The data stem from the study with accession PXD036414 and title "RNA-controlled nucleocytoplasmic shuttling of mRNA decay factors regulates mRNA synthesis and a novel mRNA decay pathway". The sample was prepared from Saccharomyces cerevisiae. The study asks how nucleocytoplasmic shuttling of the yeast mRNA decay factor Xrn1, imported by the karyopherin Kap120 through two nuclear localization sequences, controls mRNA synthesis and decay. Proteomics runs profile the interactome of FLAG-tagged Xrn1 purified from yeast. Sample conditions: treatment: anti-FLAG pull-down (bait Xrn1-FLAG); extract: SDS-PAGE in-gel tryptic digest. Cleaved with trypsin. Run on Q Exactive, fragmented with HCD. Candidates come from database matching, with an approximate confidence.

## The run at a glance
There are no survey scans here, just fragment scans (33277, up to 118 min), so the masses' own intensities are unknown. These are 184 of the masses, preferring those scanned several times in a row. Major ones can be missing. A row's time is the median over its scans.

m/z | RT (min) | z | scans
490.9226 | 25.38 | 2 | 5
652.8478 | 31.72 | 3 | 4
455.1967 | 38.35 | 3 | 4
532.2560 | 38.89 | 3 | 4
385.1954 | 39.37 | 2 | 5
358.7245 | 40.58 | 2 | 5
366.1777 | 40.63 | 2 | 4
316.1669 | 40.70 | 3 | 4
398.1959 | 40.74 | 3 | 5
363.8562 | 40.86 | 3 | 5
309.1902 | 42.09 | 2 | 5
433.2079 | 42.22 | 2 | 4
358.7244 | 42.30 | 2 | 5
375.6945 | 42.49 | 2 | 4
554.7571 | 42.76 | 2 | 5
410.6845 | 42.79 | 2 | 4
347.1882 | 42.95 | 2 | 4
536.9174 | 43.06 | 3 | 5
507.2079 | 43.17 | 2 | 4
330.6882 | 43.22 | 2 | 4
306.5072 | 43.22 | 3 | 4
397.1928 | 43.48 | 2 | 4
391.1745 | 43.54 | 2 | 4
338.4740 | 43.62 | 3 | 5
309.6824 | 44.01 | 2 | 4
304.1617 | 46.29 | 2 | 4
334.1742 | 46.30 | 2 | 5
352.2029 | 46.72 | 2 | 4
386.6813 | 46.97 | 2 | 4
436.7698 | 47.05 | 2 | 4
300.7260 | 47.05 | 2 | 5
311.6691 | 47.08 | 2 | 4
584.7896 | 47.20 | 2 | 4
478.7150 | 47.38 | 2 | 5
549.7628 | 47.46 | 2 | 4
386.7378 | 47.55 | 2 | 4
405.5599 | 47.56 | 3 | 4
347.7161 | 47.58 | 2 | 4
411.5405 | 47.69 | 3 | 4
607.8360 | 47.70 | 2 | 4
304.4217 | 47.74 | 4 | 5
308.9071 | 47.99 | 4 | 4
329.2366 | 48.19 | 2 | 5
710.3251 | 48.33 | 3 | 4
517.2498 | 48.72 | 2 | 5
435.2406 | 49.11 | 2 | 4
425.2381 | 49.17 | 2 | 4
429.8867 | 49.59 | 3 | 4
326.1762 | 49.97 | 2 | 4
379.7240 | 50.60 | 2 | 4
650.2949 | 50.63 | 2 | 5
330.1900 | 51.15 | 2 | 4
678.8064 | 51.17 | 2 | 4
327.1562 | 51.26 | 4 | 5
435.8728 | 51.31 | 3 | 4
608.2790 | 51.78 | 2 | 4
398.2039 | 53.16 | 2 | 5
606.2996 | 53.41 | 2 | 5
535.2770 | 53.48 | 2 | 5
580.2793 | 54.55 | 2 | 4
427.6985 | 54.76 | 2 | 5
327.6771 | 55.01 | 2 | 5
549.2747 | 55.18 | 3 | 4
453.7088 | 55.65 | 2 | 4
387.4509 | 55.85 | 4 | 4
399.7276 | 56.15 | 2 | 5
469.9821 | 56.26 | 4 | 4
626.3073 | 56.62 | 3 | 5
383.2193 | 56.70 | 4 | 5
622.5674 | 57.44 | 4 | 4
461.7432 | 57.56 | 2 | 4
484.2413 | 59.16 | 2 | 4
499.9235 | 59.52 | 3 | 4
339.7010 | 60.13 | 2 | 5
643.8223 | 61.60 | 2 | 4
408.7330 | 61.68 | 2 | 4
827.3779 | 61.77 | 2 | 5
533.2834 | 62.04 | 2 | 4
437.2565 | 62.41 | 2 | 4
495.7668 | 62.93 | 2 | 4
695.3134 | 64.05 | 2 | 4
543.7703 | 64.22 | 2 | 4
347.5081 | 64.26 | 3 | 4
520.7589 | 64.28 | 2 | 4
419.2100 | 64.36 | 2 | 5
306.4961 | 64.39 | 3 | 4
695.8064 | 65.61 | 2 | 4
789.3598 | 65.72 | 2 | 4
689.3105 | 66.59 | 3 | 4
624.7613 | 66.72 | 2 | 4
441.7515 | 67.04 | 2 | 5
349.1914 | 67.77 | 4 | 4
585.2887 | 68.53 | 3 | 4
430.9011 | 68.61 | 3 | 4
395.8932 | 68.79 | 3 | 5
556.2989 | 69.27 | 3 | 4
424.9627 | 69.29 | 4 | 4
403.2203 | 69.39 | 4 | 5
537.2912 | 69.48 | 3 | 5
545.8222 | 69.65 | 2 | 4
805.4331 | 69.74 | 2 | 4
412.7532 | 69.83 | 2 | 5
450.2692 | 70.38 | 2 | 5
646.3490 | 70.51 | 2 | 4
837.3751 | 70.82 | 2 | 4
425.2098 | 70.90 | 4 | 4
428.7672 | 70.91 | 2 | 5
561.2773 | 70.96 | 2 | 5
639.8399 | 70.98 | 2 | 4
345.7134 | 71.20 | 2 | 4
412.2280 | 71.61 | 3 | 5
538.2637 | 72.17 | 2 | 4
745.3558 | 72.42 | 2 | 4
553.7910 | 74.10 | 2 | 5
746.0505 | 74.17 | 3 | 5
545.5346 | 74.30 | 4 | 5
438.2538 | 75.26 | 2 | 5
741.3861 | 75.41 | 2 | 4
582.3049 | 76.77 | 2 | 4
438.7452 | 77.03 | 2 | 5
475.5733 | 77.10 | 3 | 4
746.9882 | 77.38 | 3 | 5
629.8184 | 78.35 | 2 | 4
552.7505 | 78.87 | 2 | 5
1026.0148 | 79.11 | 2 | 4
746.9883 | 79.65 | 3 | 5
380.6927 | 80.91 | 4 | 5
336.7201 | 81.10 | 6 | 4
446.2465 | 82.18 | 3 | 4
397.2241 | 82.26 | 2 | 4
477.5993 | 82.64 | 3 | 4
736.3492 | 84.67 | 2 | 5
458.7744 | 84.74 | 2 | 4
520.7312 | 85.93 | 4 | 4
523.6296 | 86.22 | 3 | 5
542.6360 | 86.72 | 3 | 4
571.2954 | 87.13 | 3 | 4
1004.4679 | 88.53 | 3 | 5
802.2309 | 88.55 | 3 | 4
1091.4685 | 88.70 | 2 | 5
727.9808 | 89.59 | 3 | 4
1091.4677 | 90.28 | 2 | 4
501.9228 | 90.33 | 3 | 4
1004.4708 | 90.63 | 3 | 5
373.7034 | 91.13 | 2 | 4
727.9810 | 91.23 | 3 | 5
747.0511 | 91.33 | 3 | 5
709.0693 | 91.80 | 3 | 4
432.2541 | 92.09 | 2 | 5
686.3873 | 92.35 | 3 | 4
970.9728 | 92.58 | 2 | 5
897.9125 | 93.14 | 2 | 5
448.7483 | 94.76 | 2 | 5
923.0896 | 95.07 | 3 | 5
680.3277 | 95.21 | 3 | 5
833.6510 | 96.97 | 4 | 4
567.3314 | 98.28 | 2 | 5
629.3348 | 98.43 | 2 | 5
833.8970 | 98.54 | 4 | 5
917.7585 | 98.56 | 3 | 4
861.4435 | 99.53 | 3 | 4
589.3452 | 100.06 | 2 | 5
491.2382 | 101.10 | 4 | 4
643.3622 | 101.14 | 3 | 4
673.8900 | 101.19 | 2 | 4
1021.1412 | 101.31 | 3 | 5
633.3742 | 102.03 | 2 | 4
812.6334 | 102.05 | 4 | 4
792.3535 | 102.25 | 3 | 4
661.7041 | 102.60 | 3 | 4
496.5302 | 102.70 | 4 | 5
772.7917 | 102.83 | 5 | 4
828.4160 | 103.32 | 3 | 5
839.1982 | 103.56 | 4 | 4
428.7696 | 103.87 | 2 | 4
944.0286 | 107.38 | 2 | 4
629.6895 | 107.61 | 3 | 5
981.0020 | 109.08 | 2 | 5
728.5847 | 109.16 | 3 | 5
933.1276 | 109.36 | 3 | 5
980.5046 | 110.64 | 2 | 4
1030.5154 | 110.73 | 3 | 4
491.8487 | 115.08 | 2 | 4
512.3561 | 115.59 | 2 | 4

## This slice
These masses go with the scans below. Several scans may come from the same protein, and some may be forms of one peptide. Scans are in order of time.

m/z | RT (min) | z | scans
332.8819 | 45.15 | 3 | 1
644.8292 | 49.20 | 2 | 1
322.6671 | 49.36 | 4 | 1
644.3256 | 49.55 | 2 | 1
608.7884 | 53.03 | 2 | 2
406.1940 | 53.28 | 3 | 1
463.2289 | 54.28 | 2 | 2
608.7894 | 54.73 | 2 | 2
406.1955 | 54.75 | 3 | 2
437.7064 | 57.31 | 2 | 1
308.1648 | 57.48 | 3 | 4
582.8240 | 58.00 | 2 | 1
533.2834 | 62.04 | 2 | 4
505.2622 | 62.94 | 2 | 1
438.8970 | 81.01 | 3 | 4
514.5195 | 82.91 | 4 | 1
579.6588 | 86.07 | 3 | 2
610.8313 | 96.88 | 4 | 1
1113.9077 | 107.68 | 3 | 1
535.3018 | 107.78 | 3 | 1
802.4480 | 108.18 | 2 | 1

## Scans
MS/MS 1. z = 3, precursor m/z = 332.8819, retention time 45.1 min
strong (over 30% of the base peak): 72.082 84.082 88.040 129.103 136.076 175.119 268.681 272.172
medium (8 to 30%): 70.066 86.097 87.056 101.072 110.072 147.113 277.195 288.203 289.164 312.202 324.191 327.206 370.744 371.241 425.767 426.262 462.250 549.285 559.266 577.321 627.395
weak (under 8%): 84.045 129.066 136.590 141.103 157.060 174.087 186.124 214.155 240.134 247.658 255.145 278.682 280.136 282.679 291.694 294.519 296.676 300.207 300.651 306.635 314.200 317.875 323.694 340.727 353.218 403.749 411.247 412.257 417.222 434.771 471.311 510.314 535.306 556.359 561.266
Ion assignments: 84.082 [immonium K-NH3] | 272.172 [y2] | 175.119 [y1] | 72.082 [immonium V] | 327.206 [prec-NH3(3+)] | 426.262 [y7-NH3(2+)] | 371.241 [y3] | 86.097 [immonium L/I] | 70.066 [immonium P] | 101.072 [immonium Q] | 370.744 [y6(2+)] | 627.395 [y5] | 240.134 [b2-NH3] | 556.359 [y4] | 186.124 [y3(2+)] | 353.218 [b3-NH3] | 278.682 [y4(2+)] | 136.590 [y2(2+)] | 314.200 [y5(2+)] | 434.771 [y7(2+)] | 84.045 [immonium Q-NH3] | 255.145 [y2-NH3]
Peptide matches: {"KQLAK[Carbamidomethyl]VPR": "fairly high"}
Source protein: 5'-3' exoribonuclease 1 (XRN1, P22147)

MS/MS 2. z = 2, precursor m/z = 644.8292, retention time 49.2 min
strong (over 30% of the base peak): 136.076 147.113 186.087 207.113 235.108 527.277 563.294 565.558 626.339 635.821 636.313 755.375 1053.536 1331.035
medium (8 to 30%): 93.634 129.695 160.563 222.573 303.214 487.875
Ion assignments: 755.375 [y6] | 136.076 [immonium Y] | 207.113 [a2] | 235.108 [b2] | 626.339 [y5] | 527.277 [y9(2+)] | 635.821 [prec-NH3(2+)] | 1053.536 [y9] | 147.113 [y1] | 186.087 [internal AN] | 303.214 [y2]
Peptide matches: {"YAANIEGHERK as its M+1 isotope": "high"}
Source protein: 5'-3' exoribonuclease 1 (XRN1, P22147)

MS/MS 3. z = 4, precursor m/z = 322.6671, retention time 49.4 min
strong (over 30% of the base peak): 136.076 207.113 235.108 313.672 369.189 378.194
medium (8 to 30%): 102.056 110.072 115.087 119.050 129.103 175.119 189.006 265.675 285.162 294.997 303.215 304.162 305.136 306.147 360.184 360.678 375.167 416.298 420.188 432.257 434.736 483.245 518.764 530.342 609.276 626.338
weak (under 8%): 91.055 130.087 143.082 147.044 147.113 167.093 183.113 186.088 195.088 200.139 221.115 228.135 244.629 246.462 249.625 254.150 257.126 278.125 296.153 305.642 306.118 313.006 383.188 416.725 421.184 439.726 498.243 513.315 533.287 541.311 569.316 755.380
Ion assignments: 369.189 [y6-H2O(2+)] | 136.076 [immonium Y] | 235.108 [b2] | 313.672 [y5(2+)] | 378.194 [y6(2+)] | 207.113 [a2] | 285.162 [y4(2+)] | 432.257 [y3] | 306.147 [b3] | 102.056 [immonium E] | 303.215 [y2] | 420.188 [b4] | 110.072 [immonium H] | 518.764 [y9-NH3(2+)] | 129.103 [y1-H2O] | 483.245 [y8-NH3(2+)] | 115.087 [internal AA-CO] | 434.736 [y7(2+)] | 626.338 [y5] | 228.135 [internal NI] | 195.088 [internal GH] | 186.088 [internal AN] | 257.126 [internal AAN] | 167.093 [internal GH-CO] | 143.082 [internal AA] | 147.113 [y1] | 569.316 [y4] | 130.087 [y1-NH3] | 755.380 [y6] | 200.139 [internal NI-CO]
Peptide matches: {"YAANIEGHERK": "high"}
Source protein: 5'-3' exoribonuclease 1 (XRN1, P22147)

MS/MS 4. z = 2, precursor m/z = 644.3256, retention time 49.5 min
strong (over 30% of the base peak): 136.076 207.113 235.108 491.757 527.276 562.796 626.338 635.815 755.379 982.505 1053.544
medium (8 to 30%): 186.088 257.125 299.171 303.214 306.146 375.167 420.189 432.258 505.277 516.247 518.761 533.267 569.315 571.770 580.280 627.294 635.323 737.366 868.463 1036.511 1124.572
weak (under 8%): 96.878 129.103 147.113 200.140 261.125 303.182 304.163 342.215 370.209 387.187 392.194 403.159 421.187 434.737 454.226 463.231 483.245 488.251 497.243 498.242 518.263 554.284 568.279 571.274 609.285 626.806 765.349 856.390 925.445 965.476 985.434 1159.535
Same neutral mass as scan 3, at another charge and at about the same time. Recurring here: scan 3's b4, y1, y2, y3, y4, y5, y6 and y7(2+).
Ion assignments: 755.379 [y6] | 527.276 [y9(2+)] | 235.108 [b2] | 626.338 [y5] | 207.113 [a2] | 136.076 [immonium Y] | 635.815 [prec-NH3(2+)] | 1053.544 [y9] | 562.796 [y10(2+)] | 982.505 [y8] | 491.757 [y8(2+)] | 420.189 [b4] | 868.463 [y7] | 306.146 [b3] | 303.214 [y2] | 635.323 [prec-H2O(2+)] | 505.277 [a5] | 518.761 [y9-NH3(2+)] | 533.267 [b5] | 432.258 [y3] | 257.125 [internal AAN] | 569.315 [y4] | 1036.511 [y9-NH3] | 1124.572 [y10] | 299.171 [internal ANI] | 186.088 [internal AN] | 516.247 [b5-NH3] | 737.366 [y6-H2O] | 571.274 [b10(2+)] | 985.434 [b9] | 554.284 [y10-NH3(2+)] | 403.159 [b4-NH3] | 856.390 [b8] | 434.737 [y7(2+)] | 483.245 [y8-NH3(2+)] | 392.194 [a4] | 965.476 [y8-NH3] | 129.103 [y1-H2O] | 370.209 [internal AANI] | 147.113 [y1]
Peptide matches: {"YAANIEGHERK": "high"}
Source protein: 5'-3' exoribonuclease 1 (XRN1, P22147)

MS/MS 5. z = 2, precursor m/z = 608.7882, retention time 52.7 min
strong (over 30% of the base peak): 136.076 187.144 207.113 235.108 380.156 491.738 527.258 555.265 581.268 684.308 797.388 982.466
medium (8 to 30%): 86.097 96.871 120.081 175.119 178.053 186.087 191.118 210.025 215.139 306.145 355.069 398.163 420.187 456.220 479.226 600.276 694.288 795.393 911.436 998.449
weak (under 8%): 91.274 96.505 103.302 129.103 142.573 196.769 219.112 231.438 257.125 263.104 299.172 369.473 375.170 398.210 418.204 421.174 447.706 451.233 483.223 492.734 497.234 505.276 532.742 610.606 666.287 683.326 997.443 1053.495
Relative to scan 4, the neutral mass is about 71.07 Da lighter. The peaks in common include scan 4's b2, b3 and b4. Moved by the same mass, divided by the ion's charge: that scan's y5 to 555.265 (y4 here), y6 to 684.308 (y5 here), y7 to 797.388 (y6 here), y8 to 911.436 (y7 here), y8(2+) to 456.220 (y7(2+) here).
Ion assignments: 684.308 [y5] | 235.108 [b2] | 136.076 [immonium Y] | 491.738 [y8(2+)] | 207.113 [a2] | 982.466 [y8] | 555.265 [y4] | 527.258 [y9(2+)] | 797.388 [y6] | 911.436 [y7] | 600.276 [prec-NH3(2+)] | 420.187 [b4] | 456.220 [y7(2+)] | 175.119 [y1] | 306.145 [b3] | 186.087 [internal AN] | 86.097 [immonium L/I] | 483.223 [y8-NH3(2+)] | 257.125 [internal AAN] | 1053.495 [y9] | 447.706 [y7-NH3(2+)] | 666.287 [y5-H2O] | 299.172 [internal ANI]
Peptide matches: {"YAANIEGH[Carbamidomethyl]ER": "low", "YAANIEGHE[Carbamidomethyl]R": "very low"}
Same sequence; the site is what is uncertain.
Source protein: 5'-3' exoribonuclease 1 (XRN1, P22147), if the peptide is right

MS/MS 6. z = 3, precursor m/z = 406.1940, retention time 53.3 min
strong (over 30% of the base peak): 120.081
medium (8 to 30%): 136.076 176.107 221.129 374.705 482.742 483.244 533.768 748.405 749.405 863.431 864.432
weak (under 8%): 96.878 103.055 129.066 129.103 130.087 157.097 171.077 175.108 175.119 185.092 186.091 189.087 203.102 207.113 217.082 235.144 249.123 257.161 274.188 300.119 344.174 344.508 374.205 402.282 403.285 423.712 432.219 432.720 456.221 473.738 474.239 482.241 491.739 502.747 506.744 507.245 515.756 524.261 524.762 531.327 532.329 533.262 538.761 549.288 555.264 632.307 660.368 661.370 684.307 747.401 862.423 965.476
Ion assignments: 136.076 [immonium Y] | 175.119 [y1] | 684.307 [y5] | 207.113 [a2] | 555.264 [y4] | 456.221 [y7(2+)] | 491.739 [y8(2+)]
Peptide matches: {"YAANIEGH[Carbamidomethyl]ER": "very low", "YAANIEGHE[Carbamidomethyl]R": "very low"}
Same sequence; the site is what is uncertain.
Source protein: 5'-3' exoribonuclease 1 (XRN1, P22147), if the peptide is right

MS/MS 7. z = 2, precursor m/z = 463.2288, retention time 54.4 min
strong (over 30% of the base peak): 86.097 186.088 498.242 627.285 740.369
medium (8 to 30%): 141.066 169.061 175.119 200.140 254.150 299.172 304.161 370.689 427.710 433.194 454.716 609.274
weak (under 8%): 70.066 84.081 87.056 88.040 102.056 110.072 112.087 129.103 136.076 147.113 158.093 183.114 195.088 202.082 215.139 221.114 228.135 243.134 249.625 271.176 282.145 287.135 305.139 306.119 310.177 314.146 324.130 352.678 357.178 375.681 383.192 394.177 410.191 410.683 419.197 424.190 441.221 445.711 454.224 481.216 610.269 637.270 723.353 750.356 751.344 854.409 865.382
Ion assignments: 186.088 [b2] | 627.285 [y5] | 498.242 [y4] | 86.097 [immonium L/I] | 740.369 [y6] | 370.689 [y6(2+)] | 169.061 [b2-NH3] | 454.716 [prec-NH3(2+)] | 175.119 [y1] | 200.140 [internal NI-CO] | 427.710 [y7(2+)] | 299.172 [b3] | 609.274 [y5-H2O] | 304.161 [y2] | 441.221 [y3] | 158.093 [a2] | 419.197 [y7-NH3(2+)] | 215.139 [internal IE-CO] | 243.134 [internal IE] | 271.176 [a3] | 228.135 [internal NI] | 305.139 [y5-H2O(2+)] | 314.146 [y5(2+)] | 195.088 [internal GH] | 454.224 [prec-H2O(2+)] | 282.145 [b3-NH3] | 249.625 [y4(2+)] | 481.216 [y4-NH3] | 110.072 [immonium H] | 287.135 [y2-NH3] | 102.056 [immonium E] | 324.130 [internal EGH] | 424.190 [y3-NH3] | 306.119 [internal EGH-H2O] | 87.056 [immonium N] | 357.178 [internal NIE] | 854.409 [y7] | 112.087 [immonium R-NH3] | 751.344 [b7]
Peptide matches: {"ANIEGHER": "high"}
Source protein: 5'-3' exoribonuclease 1 (XRN1, P22147)

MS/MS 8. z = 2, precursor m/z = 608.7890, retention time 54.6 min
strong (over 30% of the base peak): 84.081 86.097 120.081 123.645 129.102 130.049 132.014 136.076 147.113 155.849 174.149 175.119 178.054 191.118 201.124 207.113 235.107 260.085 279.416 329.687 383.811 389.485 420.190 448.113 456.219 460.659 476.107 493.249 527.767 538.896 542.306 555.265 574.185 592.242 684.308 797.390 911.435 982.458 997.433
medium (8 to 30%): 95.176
Against scan 4, this peptide measures about 71.07 Da lighter. Shared peaks include scan 4's b2 and b4. Moved by the same mass, divided by the ion's charge: that scan's y5 to 555.265 (y4 here), y6 to 684.308 (y5 here), y7 to 797.390 (y6 here), y8 to 911.435 (y7 here), y8(2+) to 456.219 (y7(2+) here).
Ion assignments: 235.107 [b2] | 555.265 [y4] | 136.076 [immonium Y] | 684.308 [y5] | 86.097 [immonium L/I] | 797.390 [y6] | 982.458 [y8] | 207.113 [a2] | 420.190 [b4] | 175.119 [y1] | 911.435 [y7] | 456.219 [y7(2+)]
Peptide matches: {"YAANIEGH[Carbamidomethyl]ER": "low", "YAANIEGHE[Carbamidomethyl]R": "very low"}
Same sequence; the site is what is uncertain.
Source protein: 5'-3' exoribonuclease 1 (XRN1, P22147), if the peptide is right

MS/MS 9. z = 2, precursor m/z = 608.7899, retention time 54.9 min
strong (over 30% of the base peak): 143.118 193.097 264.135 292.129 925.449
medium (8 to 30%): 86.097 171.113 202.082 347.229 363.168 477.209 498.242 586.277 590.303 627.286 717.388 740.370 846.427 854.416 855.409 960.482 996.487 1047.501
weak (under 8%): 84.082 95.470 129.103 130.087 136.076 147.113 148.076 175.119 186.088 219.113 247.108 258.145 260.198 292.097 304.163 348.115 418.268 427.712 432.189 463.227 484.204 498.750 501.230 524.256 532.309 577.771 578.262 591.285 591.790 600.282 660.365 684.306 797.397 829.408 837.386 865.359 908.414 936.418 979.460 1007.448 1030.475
Compared with scan 7, the neutral mass is about 291.12 Da heavier. Shared peaks include scan 7's y1, y2, y4, y5, y6, y7 and y7(2+). Moved by the same mass: scan 7's b2 to 477.209 (b4 here).
Ion assignments: 193.097 [a1] | 925.449 [y8] | 264.135 [a2] | 292.129 [b2] | 854.416 [y7] | 996.487 [y9] | 627.286 [y5] | 498.242 [y4] | 740.370 [y6] | 477.209 [b4] | 363.168 [b3] | 86.097 [immonium L/I] | 175.119 [y1] | 136.076 [immonium Y] | 463.227 [y8(2+)] | 600.282 [prec-NH3(2+)] | 908.414 [y8-NH3] | 304.163 [y2] | 498.750 [y9(2+)] | 837.386 [y7-NH3] | 427.712 [y7(2+)] | 979.460 [y9-NH3] | 186.088 [internal AN]
Peptide matches: {"[Carbamidomethyl]-YAANIEGHER": "medium"}
Source protein: 5'-3' exoribonuclease 1 (XRN1, P22147), if the peptide is right

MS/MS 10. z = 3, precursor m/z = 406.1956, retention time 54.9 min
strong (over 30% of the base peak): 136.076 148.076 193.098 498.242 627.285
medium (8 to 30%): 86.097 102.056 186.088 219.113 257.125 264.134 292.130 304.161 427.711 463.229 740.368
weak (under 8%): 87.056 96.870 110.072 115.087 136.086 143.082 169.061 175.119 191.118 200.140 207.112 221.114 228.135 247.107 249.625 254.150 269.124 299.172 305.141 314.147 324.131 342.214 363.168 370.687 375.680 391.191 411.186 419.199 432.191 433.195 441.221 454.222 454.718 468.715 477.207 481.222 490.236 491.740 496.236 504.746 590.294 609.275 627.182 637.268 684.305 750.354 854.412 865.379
Compared with scan 7, the neutral mass is about 291.12 Da heavier. The peaks in common include scan 7's y4, y4(2+), y5, y5(2+), y6, y6(2+), y7 and y7(2+). Shifted by that mass: scan 7's b2 to 477.207 (b4 here), b3 to 590.294 (b5 here).
Ion assignments: 193.098 [a1] | 498.242 [y4] | 627.285 [y5] | 136.076 [immonium Y] | 264.134 [a2] | 186.088 [internal AN] | 86.097 [immonium L/I] | 463.229 [y8(2+)] | 740.368 [y6] | 102.056 [immonium E] | 427.711 [y7(2+)] | 292.130 [b2] | 257.125 [internal AAN] | 304.161 [y2] | 200.140 [internal NI-CO] | 370.687 [y6(2+)] | 175.119 [y1] | 854.412 [y7] | 87.056 [immonium N] | 609.275 [y5-H2O] | 115.087 [internal AA-CO] | 249.625 [y4(2+)] | 143.082 [internal AA] | 477.207 [b4] | 454.718 [y8-NH3(2+)] | 305.141 [y5-H2O(2+)] | 441.221 [y3] | 419.199 [y7-NH3(2+)] | 299.172 [internal ANI] | 363.168 [b3] | 221.114 [y3(2+)] | 228.135 [internal NI] | 590.294 [b5] | 454.222 [y8-H2O(2+)] | 314.147 [y5(2+)] | 110.072 [immonium H] | 490.236 [y9-NH3(2+)] | 324.131 [internal EGH]
Peptide matches: {"[Carbamidomethyl]-YAANIEGHER": "medium"}
Source protein: 5'-3' exoribonuclease 1 (XRN1, P22147), if the peptide is right

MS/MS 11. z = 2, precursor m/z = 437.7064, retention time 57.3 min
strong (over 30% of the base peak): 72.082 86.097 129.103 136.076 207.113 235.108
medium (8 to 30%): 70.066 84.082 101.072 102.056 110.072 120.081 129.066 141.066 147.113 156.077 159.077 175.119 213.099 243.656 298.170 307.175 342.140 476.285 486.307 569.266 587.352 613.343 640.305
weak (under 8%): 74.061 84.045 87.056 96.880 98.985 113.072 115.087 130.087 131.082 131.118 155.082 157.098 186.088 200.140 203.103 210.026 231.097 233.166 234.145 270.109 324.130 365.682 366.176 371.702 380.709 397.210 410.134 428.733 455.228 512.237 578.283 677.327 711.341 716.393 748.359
Relative to scan 4, the neutral mass is about 413.24 Da lighter. The peaks in common include that scan's b2. Shifted by that mass: scan 4's y4 to 156.077 (y1 here), y5 to 213.099 (y2 here), y6 to 342.140 (y3 here), y7 to 455.228 (y4 here), y8 to 569.266 (y5 here).
Ion assignments: 136.076 [immonium Y] | 86.097 [immonium L/I] | 207.113 [a2] | 235.108 [b2] | 110.072 [immonium H] | 213.099 [y2] | 640.305 [y6] | 156.077 [y1] | 342.140 [y3] | 569.266 [y5] | 102.056 [immonium E] | 84.045 [immonium E-H2O] | 711.341 [y7] | 455.228 [y4] | 324.130 [y3-H2O] | 186.088 [internal AN] | 87.056 [immonium N]
Peptide matches: {"YAANIEGH": "high"}
Source protein: 5'-3' exoribonuclease 1 (XRN1, P22147)

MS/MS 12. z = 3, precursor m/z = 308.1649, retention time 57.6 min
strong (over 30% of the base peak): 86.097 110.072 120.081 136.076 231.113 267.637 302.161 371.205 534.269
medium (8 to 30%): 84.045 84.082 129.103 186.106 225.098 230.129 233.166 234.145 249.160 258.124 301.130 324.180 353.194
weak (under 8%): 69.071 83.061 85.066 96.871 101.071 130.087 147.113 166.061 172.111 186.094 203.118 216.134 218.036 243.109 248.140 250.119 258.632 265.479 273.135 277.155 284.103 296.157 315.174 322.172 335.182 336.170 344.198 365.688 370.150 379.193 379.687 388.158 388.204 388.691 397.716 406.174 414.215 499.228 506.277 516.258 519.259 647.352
Ion assignments: 86.097 [immonium L/I] | 120.081 [immonium F] | 136.076 [immonium Y] | 371.205 [y3] | 534.269 [y4] | 110.072 [immonium H] | 302.161 [prec-H2O(3+)] | 267.637 [y4(2+)] | 84.045 [immonium Q-NH3] | 84.082 [immonium K-NH3] | 234.145 [y2] | 301.130 [internal YH] | 324.180 [y5(2+)] | 258.124 [b2-H2O] | 225.098 [internal HS] | 129.103 [y1-H2O] | 353.194 [y3-H2O] | 186.106 [y3(2+)] | 249.160 [internal IY-CO] | 101.071 [a1] | 388.691 [b6(2+)] | 647.352 [y5] | 147.113 [y1] | 216.134 [y2-H2O] | 516.258 [y4-H2O] | 130.087 [y1-NH3] | 265.479 [y6(3+)] | 273.135 [internal YH-CO] | 379.687 [b6-H2O(2+)] | 336.170 [b5-H2O(2+)] | 414.215 [internal IYH] | 258.632 [y4-H2O(2+)] | 397.716 [y6(2+)] | 277.155 [internal IY] | 248.140 [a2] | 315.174 [y5-H2O(2+)]
Peptide matches: {"QFIYHSK": "high"}
Source protein: 5'-3' exoribonuclease 1 (XRN1, P22147)

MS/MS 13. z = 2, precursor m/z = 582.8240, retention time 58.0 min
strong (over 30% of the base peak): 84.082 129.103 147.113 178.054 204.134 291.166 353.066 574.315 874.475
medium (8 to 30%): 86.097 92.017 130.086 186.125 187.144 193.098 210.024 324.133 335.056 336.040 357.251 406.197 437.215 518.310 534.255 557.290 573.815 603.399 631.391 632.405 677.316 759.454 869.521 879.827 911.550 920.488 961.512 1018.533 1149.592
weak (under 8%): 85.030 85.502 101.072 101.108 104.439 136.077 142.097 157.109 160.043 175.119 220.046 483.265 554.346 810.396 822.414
Ion assignments: 129.103 [y1-H2O] | 874.475 [b7] | 291.166 [y3] | 84.082 [immonium K-NH3] | 574.315 [prec-NH3(2+)] | 147.113 [y1] | 204.134 [y2] | 631.391 [b5] | 1018.533 [b9] | 573.815 [prec-H2O(2+)] | 86.097 [immonium L/I] | 406.197 [y4] | 961.512 [b8] | 130.086 [y1-NH3] | 186.125 [y2-H2O] | 518.310 [b4] | 603.399 [a5] | 759.454 [b6] | 534.255 [y5] | 810.396 [y7] | 136.077 [immonium Y] | 101.108 [immonium K] | 101.072 [immonium Q]
Peptide matches: {"RVVYIQDSGK": "high"}
Source protein: 5'-3' exoribonuclease 1 (XRN1, P22147)

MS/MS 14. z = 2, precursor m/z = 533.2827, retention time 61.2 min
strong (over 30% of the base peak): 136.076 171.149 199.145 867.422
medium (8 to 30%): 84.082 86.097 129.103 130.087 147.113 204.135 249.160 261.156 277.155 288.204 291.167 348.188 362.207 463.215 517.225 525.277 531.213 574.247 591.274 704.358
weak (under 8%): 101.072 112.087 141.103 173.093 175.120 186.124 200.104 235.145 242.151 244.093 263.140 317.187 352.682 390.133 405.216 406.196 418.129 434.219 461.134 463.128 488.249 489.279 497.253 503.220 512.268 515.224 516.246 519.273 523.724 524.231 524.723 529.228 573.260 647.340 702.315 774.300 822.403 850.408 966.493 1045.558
Relative to scan 13, the neutral mass is about 99.08 Da lighter. Shared peaks include that scan's y1, y2 and y3.
Ion assignments: 171.149 [a2] | 199.145 [b2] | 867.422 [y7] | 136.076 [immonium Y] | 574.247 [y5-NH3] | 249.160 [internal YI-CO] | 591.274 [y5] | 704.358 [y6] | 291.167 [y3] | 463.215 [y4] | 84.082 [immonium K-NH3] | 129.103 [y1-H2O] | 86.097 [immonium L/I] | 147.113 [y1] | 362.207 [b3] | 204.135 [y2] | 130.087 [y1-NH3] | 277.155 [internal YI] | 573.260 [y5-H2O] | 263.140 [internal VY] | 434.219 [y7(2+)] | 235.145 [internal VY-CO] | 186.124 [y2-H2O] | 966.493 [y8] | 101.072 [immonium Q] | 405.216 [internal YIQ] | 242.151 [internal IQ] | 352.682 [y6(2+)]
Peptide matches: {"VVYIQD[Carbamidomethyl]SGK": "medium"}
Source protein: 5'-3' exoribonuclease 1 (XRN1, P22147), if the peptide is right

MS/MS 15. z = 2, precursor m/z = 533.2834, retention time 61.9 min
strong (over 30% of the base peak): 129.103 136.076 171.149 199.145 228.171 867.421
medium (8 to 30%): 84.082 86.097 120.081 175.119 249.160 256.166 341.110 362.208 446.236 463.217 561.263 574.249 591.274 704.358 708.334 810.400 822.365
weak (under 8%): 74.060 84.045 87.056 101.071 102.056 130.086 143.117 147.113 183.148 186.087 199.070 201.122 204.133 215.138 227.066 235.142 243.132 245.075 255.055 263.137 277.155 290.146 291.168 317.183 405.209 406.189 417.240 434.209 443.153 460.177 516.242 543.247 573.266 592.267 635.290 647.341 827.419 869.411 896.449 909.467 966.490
Compared with scan 13, the neutral mass is about 99.08 Da lighter. The peaks in common include that scan's y1, y2 and y3.
Ion assignments: 171.149 [a2] | 867.421 [y7] | 129.103 [y1-H2O] | 199.145 [b2] | 136.076 [immonium Y] | 591.274 [y5] | 704.358 [y6] | 86.097 [immonium L/I] | 249.160 [internal YI-CO] | 84.082 [immonium K-NH3] | 574.249 [y5-NH3] | 463.217 [y4] | 362.208 [b3] | 147.113 [y1] | 573.266 [y5-H2O] | 291.168 [y3] | 84.045 [immonium Q-NH3] | 277.155 [internal YI] | 966.490 [y8] | 434.209 [y7(2+)] | 204.133 [y2] | 101.071 [immonium Q] | 235.142 [internal VY-CO] | 130.086 [y1-NH3] | 263.137 [internal VY]
Peptide matches: {"VVYIQD[Carbamidomethyl]SGK": "medium"}
Source protein: 5'-3' exoribonuclease 1 (XRN1, P22147), if the peptide is right

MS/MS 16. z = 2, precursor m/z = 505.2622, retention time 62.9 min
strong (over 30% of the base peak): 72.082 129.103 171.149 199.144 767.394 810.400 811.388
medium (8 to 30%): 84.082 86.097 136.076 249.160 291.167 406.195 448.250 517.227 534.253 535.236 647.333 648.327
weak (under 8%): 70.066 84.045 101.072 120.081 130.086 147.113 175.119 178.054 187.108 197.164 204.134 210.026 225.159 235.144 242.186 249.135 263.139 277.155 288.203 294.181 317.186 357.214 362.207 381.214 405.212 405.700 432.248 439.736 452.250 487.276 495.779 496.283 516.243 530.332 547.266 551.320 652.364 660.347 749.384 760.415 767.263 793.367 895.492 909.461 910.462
Relative to scan 13, this peptide measures about 155.12 Da lighter. The peaks in common include that scan's y1, y2, y3 and y4.
Ion assignments: 171.149 [a2] | 72.082 [immonium V] | 129.103 [y1-H2O] | 811.388 [y7] | 199.144 [b2] | 136.076 [immonium Y] | 86.097 [immonium L/I] | 535.236 [y5] | 406.195 [y4] | 249.160 [internal YI-CO] | 291.167 [y3] | 648.327 [y6] | 84.082 [immonium K-NH3] | 517.227 [y5-H2O] | 147.113 [y1] | 910.462 [y8] | 277.155 [internal YI] | 362.207 [b3] | 235.144 [internal VY-CO] | 204.134 [y2] | 130.086 [y1-NH3] | 187.108 [y2-NH3] | 793.367 [y7-H2O] | 263.139 [internal VY]
Peptide matches: {"VVYIQ[Deamidated]DSGK": "fairly high"}
Source protein: 5'-3' exoribonuclease 1 (XRN1, P22147)

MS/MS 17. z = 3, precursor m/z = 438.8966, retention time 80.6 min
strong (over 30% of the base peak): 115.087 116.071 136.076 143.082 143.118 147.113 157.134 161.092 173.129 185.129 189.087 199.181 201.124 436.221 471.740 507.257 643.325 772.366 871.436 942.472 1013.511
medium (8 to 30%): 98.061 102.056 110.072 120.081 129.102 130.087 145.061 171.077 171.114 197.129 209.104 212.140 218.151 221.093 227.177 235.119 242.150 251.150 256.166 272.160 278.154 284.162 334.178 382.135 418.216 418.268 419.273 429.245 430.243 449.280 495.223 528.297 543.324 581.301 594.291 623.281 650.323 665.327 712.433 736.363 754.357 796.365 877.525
Ion assignments: 161.092 [a2] | 772.366 [y6] | 173.129 [internal SI-CO] | 189.087 [b2] | 871.436 [y7] | 143.082 [internal AA] | 507.257 [y9(2+)] | 185.129 [internal IA] | 157.134 [internal IA-CO] | 201.124 [internal SI] | 436.221 [y7(2+)] | 942.472 [y8] | 147.113 [y1] | 1013.511 [y9] | 643.325 [y5] | 143.118 [internal AV-CO] | 471.740 [y8(2+)] | 115.087 [internal AA-CO] | 130.087 [y1-NH3] | 129.102 [y1-H2O] | 284.162 [b3-H2O] | 528.297 [y4] | 110.072 [immonium H] | 278.154 [y2] | 256.166 [internal IAA] | 754.357 [y6-H2O] | 495.223 [internal EDHI] | 171.114 [internal AV] | 171.077 [b2-H2O] | 272.160 [internal SIA] | 382.135 [internal EDH] | 242.150 [internal AAV] | 251.150 [internal HI] | 102.056 [immonium E]
Peptide matches: {"TSIAAVEDHIMK": "high"}
Source protein: 5'-3' exoribonuclease 1 (XRN1, P22147)

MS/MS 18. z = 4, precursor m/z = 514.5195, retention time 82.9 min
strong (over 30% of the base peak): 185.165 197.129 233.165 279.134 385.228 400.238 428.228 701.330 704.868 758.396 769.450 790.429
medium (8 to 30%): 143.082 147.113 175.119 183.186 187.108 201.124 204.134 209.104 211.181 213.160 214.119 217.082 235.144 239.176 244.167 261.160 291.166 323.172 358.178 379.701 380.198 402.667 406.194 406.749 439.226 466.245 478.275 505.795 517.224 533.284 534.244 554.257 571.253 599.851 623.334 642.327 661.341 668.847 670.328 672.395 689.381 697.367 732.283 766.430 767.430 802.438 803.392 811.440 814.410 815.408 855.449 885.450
Relative to scan 13, this peptide measures about 890.42 Da heavier. Shared peaks include scan 13's y1, y2, y3 and y4.
Ion assignments: 428.228 [internal GDRV] | 704.868 [b12(2+)] | 668.847 [y12(2+)] | 517.224 [y5-NH3] | 623.334 [b11(2+)] | 406.194 [y4] | 147.113 [y1] | 291.166 [y3] | 204.134 [y2] | 187.108 [y2-NH3]
Peptide matches: {"SQKFDLGDRVVYIQDSGK": "fairly high"}
Source protein: 5'-3' exoribonuclease 1 (XRN1, P22147)

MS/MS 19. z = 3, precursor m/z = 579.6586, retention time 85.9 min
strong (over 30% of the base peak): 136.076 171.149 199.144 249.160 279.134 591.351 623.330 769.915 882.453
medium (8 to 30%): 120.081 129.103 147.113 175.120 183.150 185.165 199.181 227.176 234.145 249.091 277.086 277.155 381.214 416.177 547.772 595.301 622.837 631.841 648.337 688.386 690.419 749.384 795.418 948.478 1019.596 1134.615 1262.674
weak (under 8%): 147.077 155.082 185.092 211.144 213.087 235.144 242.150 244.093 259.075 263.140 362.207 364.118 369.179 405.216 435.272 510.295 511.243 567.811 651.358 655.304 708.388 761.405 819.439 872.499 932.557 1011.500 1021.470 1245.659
Against scan 16, this peptide measures about 727.44 Da heavier. The peaks in common include scan 16's b2, b3 and y1. Shifted by that mass: scan 16's y5 to 1262.674 (y11 here).
Ion assignments: 171.149 [a2] | 591.351 [y5] | 769.915 [y13(2+)] | 249.160 [internal YI-CO] | 136.076 [immonium Y] | 623.330 [y11-NH3(2+)] | 199.144 [b2] | 631.841 [y11(2+)] | 688.386 [y12(2+)] | 381.214 [y3] | 1134.615 [y10] | 234.145 [y2] | 183.150 [internal PI-CO] | 622.837 [y11-H2O(2+)] | 277.155 [internal YI] | 1262.674 [y11] | 129.103 [y1-H2O] | 120.081 [immonium F] | 1019.596 [y9] | 690.419 [y6] | 147.113 [y1] | 211.144 [internal PI] | 235.144 [internal VY-CO] | 567.811 [y10(2+)] | 242.150 [internal IQ] | 932.557 [y8] | 244.093 [internal QD] | 510.295 [y9(2+)] | 1245.659 [y11-NH3] | 263.140 [internal VY] | 405.216 [internal YIQ] | 362.207 [b3] | 761.405 [y13-NH3(2+)]
Peptide matches: {"VVYIQDSGK[Carbamidomethyl]VPIFSK": "medium"}
Source protein: 5'-3' exoribonuclease 1 (XRN1, P22147), if the peptide is right

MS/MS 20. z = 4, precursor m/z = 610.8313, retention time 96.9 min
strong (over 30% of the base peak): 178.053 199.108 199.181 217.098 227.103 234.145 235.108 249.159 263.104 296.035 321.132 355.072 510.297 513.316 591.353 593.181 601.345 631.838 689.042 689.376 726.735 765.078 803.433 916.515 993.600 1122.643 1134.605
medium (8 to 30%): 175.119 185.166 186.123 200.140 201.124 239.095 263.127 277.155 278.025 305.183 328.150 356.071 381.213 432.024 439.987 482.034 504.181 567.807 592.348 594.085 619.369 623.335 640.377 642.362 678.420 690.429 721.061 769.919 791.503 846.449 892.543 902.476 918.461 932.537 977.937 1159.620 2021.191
Ion assignments: 591.353 [y5] | 726.735 [y19(3+)] | 263.104 [b2] | 765.078 [y20(3+)] | 235.108 [a2] | 689.376 [y18(3+)+i] | 234.145 [y2] | 510.297 [y9(2+)] | 689.042 [y18(3+)] | 1134.605 [y10] | 631.838 [y11(2+)] | 381.213 [y3] | 623.335 [y11-NH3(2+)] | 567.807 [y10(2+)] | 690.429 [y6] | 902.476 [b8] | 769.919 [y13(2+)]
Peptide matches: {"FDLGDRVVYIQDSGK[Carbamidomethyl]VPIFSK": "medium"}
Source protein: 5'-3' exoribonuclease 1 (XRN1, P22147), if the peptide is right

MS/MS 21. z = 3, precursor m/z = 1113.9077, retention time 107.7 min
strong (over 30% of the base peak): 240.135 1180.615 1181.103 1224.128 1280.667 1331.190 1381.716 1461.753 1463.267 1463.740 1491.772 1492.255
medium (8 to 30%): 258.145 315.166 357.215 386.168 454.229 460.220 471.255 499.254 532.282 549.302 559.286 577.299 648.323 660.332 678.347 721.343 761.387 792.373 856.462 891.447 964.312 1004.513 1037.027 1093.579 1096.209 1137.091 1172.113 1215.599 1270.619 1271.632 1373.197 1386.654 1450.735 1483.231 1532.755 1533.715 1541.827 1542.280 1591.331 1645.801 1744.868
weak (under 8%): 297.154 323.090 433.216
Ion assignments: 1224.128 [y23(2+)] | 240.135 [b3-H2O] | 1491.772 [y28(2+)] | 1331.190 [y25(2+)] | 1381.716 [y26(2+)] | 1463.267 [y27(2+)] | 1280.667 [y24(2+)] | 1180.615 [y22(2+)] | 1137.091 [y21(2+)] | 792.373 [y8] | 1037.027 [y19(2+)] | 1532.755 [y29-NH3(2+)] | 1645.801 [y15] | 258.145 [b3] | 721.343 [y7] | 559.286 [b6-H2O] | 577.299 [b6] | 1004.513 [y10] | 1271.632 [y12+i] | 1373.197 [y26-NH3(2+)] | 357.215 [b4] | 1270.619 [y12] | 1483.231 [y28-NH3(2+)] | 1744.868 [y16] | 1093.579 [y20(2+)] | 891.447 [y9] | 1172.113 [y22-NH3(2+)] | 1215.599 [y23-NH3(2+)] | 660.332 [b7-H2O] | 549.302 [a6] | 678.347 [b7] | 761.387 [b8-H2O]
Peptide matches: {"GTVVGYTTLSSSLSIQVLFDHEIVAGNNFGGR as its M+1 isotope": "high"}
Source protein: 5'-3' exoribonuclease 1 (XRN1, P22147)

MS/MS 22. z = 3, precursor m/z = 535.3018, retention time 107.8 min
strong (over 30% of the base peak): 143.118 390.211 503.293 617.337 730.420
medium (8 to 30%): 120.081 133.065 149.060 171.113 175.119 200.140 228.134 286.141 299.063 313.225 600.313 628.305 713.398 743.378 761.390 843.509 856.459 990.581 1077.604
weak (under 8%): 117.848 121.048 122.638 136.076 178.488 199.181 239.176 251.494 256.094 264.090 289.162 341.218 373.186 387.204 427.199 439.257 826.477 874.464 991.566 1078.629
Ion assignments: 617.337 [y5] | 143.118 [a2] | 730.420 [y6] | 390.211 [y3] | 503.293 [y4] | 120.081 [immonium F] | 228.134 [b3] | 171.113 [b2] | 600.313 [y5-NH3] | 856.459 [b9-H2O] | 843.509 [y7] | 713.398 [y6-NH3] | 761.390 [b8] | 175.119 [y1] | 286.141 [internal GLD] | 743.378 [b8-H2O] | 313.225 [a4] | 200.140 [a3] | 1077.604 [y9] | 990.581 [y8] | 289.162 [y2] | 874.464 [b9] | 826.477 [y7-NH3] | 373.186 [y3-NH3] | 341.218 [b4]
Peptide matches: {"GLGLDASFLLNITNR": "high"}
Source protein: 5'-3' exoribonuclease 1 (XRN1, P22147)

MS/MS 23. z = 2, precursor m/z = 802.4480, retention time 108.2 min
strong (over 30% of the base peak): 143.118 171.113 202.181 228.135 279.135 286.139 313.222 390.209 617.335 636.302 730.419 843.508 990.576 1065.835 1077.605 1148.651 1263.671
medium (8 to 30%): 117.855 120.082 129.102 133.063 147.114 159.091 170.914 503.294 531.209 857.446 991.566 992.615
The same neutral mass as scan 22, at another charge and at about the same time. Shared peaks include scan 22's b3, y3, y4, y5, y6, y7, y8 and y9.
Ion assignments: 1077.605 [y9] | 228.135 [b3] | 1263.671 [y11] | 617.335 [y5] | 730.419 [y6] | 843.508 [y7] | 990.576 [y8] | 1148.651 [y10] | 390.209 [y3] | 143.118 [a2] | 171.113 [b2] | 286.139 [internal GLD] | 503.294 [y4] | 120.082 [immonium F]
Peptide matches: {"GLGLDASFLLNITNR": "high"}
Source protein: 5'-3' exoribonuclease 1 (XRN1, P22147)

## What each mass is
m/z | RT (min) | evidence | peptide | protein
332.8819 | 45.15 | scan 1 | KQLAK[Carbamidomethyl]VPR | XRN1
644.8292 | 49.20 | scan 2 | YAANIEGHERK as its M+1 isotope | XRN1
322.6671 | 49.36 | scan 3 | YAANIEGHERK | XRN1
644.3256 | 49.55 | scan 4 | YAANIEGHERK | XRN1
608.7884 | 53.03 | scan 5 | YAANIEGH[Carbamidomethyl]ER (uncertain) | XRN1, if the peptide is right
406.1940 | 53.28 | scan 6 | YAANIEGH[Carbamidomethyl]ER (only a guess) | XRN1, if the peptide is right
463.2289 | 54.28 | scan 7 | ANIEGHER | XRN1
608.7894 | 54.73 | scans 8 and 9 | [Carbamidomethyl]-YAANIEGHER (uncertain) | XRN1, if the peptide is right
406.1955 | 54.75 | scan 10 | [Carbamidomethyl]-YAANIEGHER (uncertain) | XRN1, if the peptide is right
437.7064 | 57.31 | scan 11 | YAANIEGH | XRN1
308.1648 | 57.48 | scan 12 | QFIYHSK | XRN1
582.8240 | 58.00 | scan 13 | RVVYIQDSGK | XRN1
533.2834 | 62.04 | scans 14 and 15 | VVYIQD[Carbamidomethyl]SGK (uncertain) | XRN1, if the peptide is right
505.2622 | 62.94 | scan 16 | VVYIQ[Deamidated]DSGK | XRN1
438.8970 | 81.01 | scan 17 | TSIAAVEDHIMK | XRN1
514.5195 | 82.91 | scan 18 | SQKFDLGDRVVYIQDSGK | XRN1
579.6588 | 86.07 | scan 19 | VVYIQDSGK[Carbamidomethyl]VPIFSK (uncertain) | XRN1, if the peptide is right
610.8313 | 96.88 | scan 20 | FDLGDRVVYIQDSGK[Carbamidomethyl]VPIFSK (uncertain) | XRN1, if the peptide is right
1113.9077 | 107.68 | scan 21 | GTVVGYTTLSSSLSIQVLFDHEIVAGNNFGGR as its M+1 isotope | XRN1
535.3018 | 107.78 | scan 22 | GLGLDASFLLNITNR | XRN1
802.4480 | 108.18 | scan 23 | GLGLDASFLLNITNR | XRN1

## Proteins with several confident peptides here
- Scans 1, 2, 3, 4, 7, 11, 12, 13, 16, 17, 18, 21, 22 and 23: 11 peptides of 5'-3' exoribonuclease 1 (XRN1, P22147). These scans cover residues 1118-1147, 1162-1179, 1186-1217 and 1223-1244 of its 1528 residues. Scans 5, 6, 8, 9, 10, 14, 15, 19 and 20 may belong here too.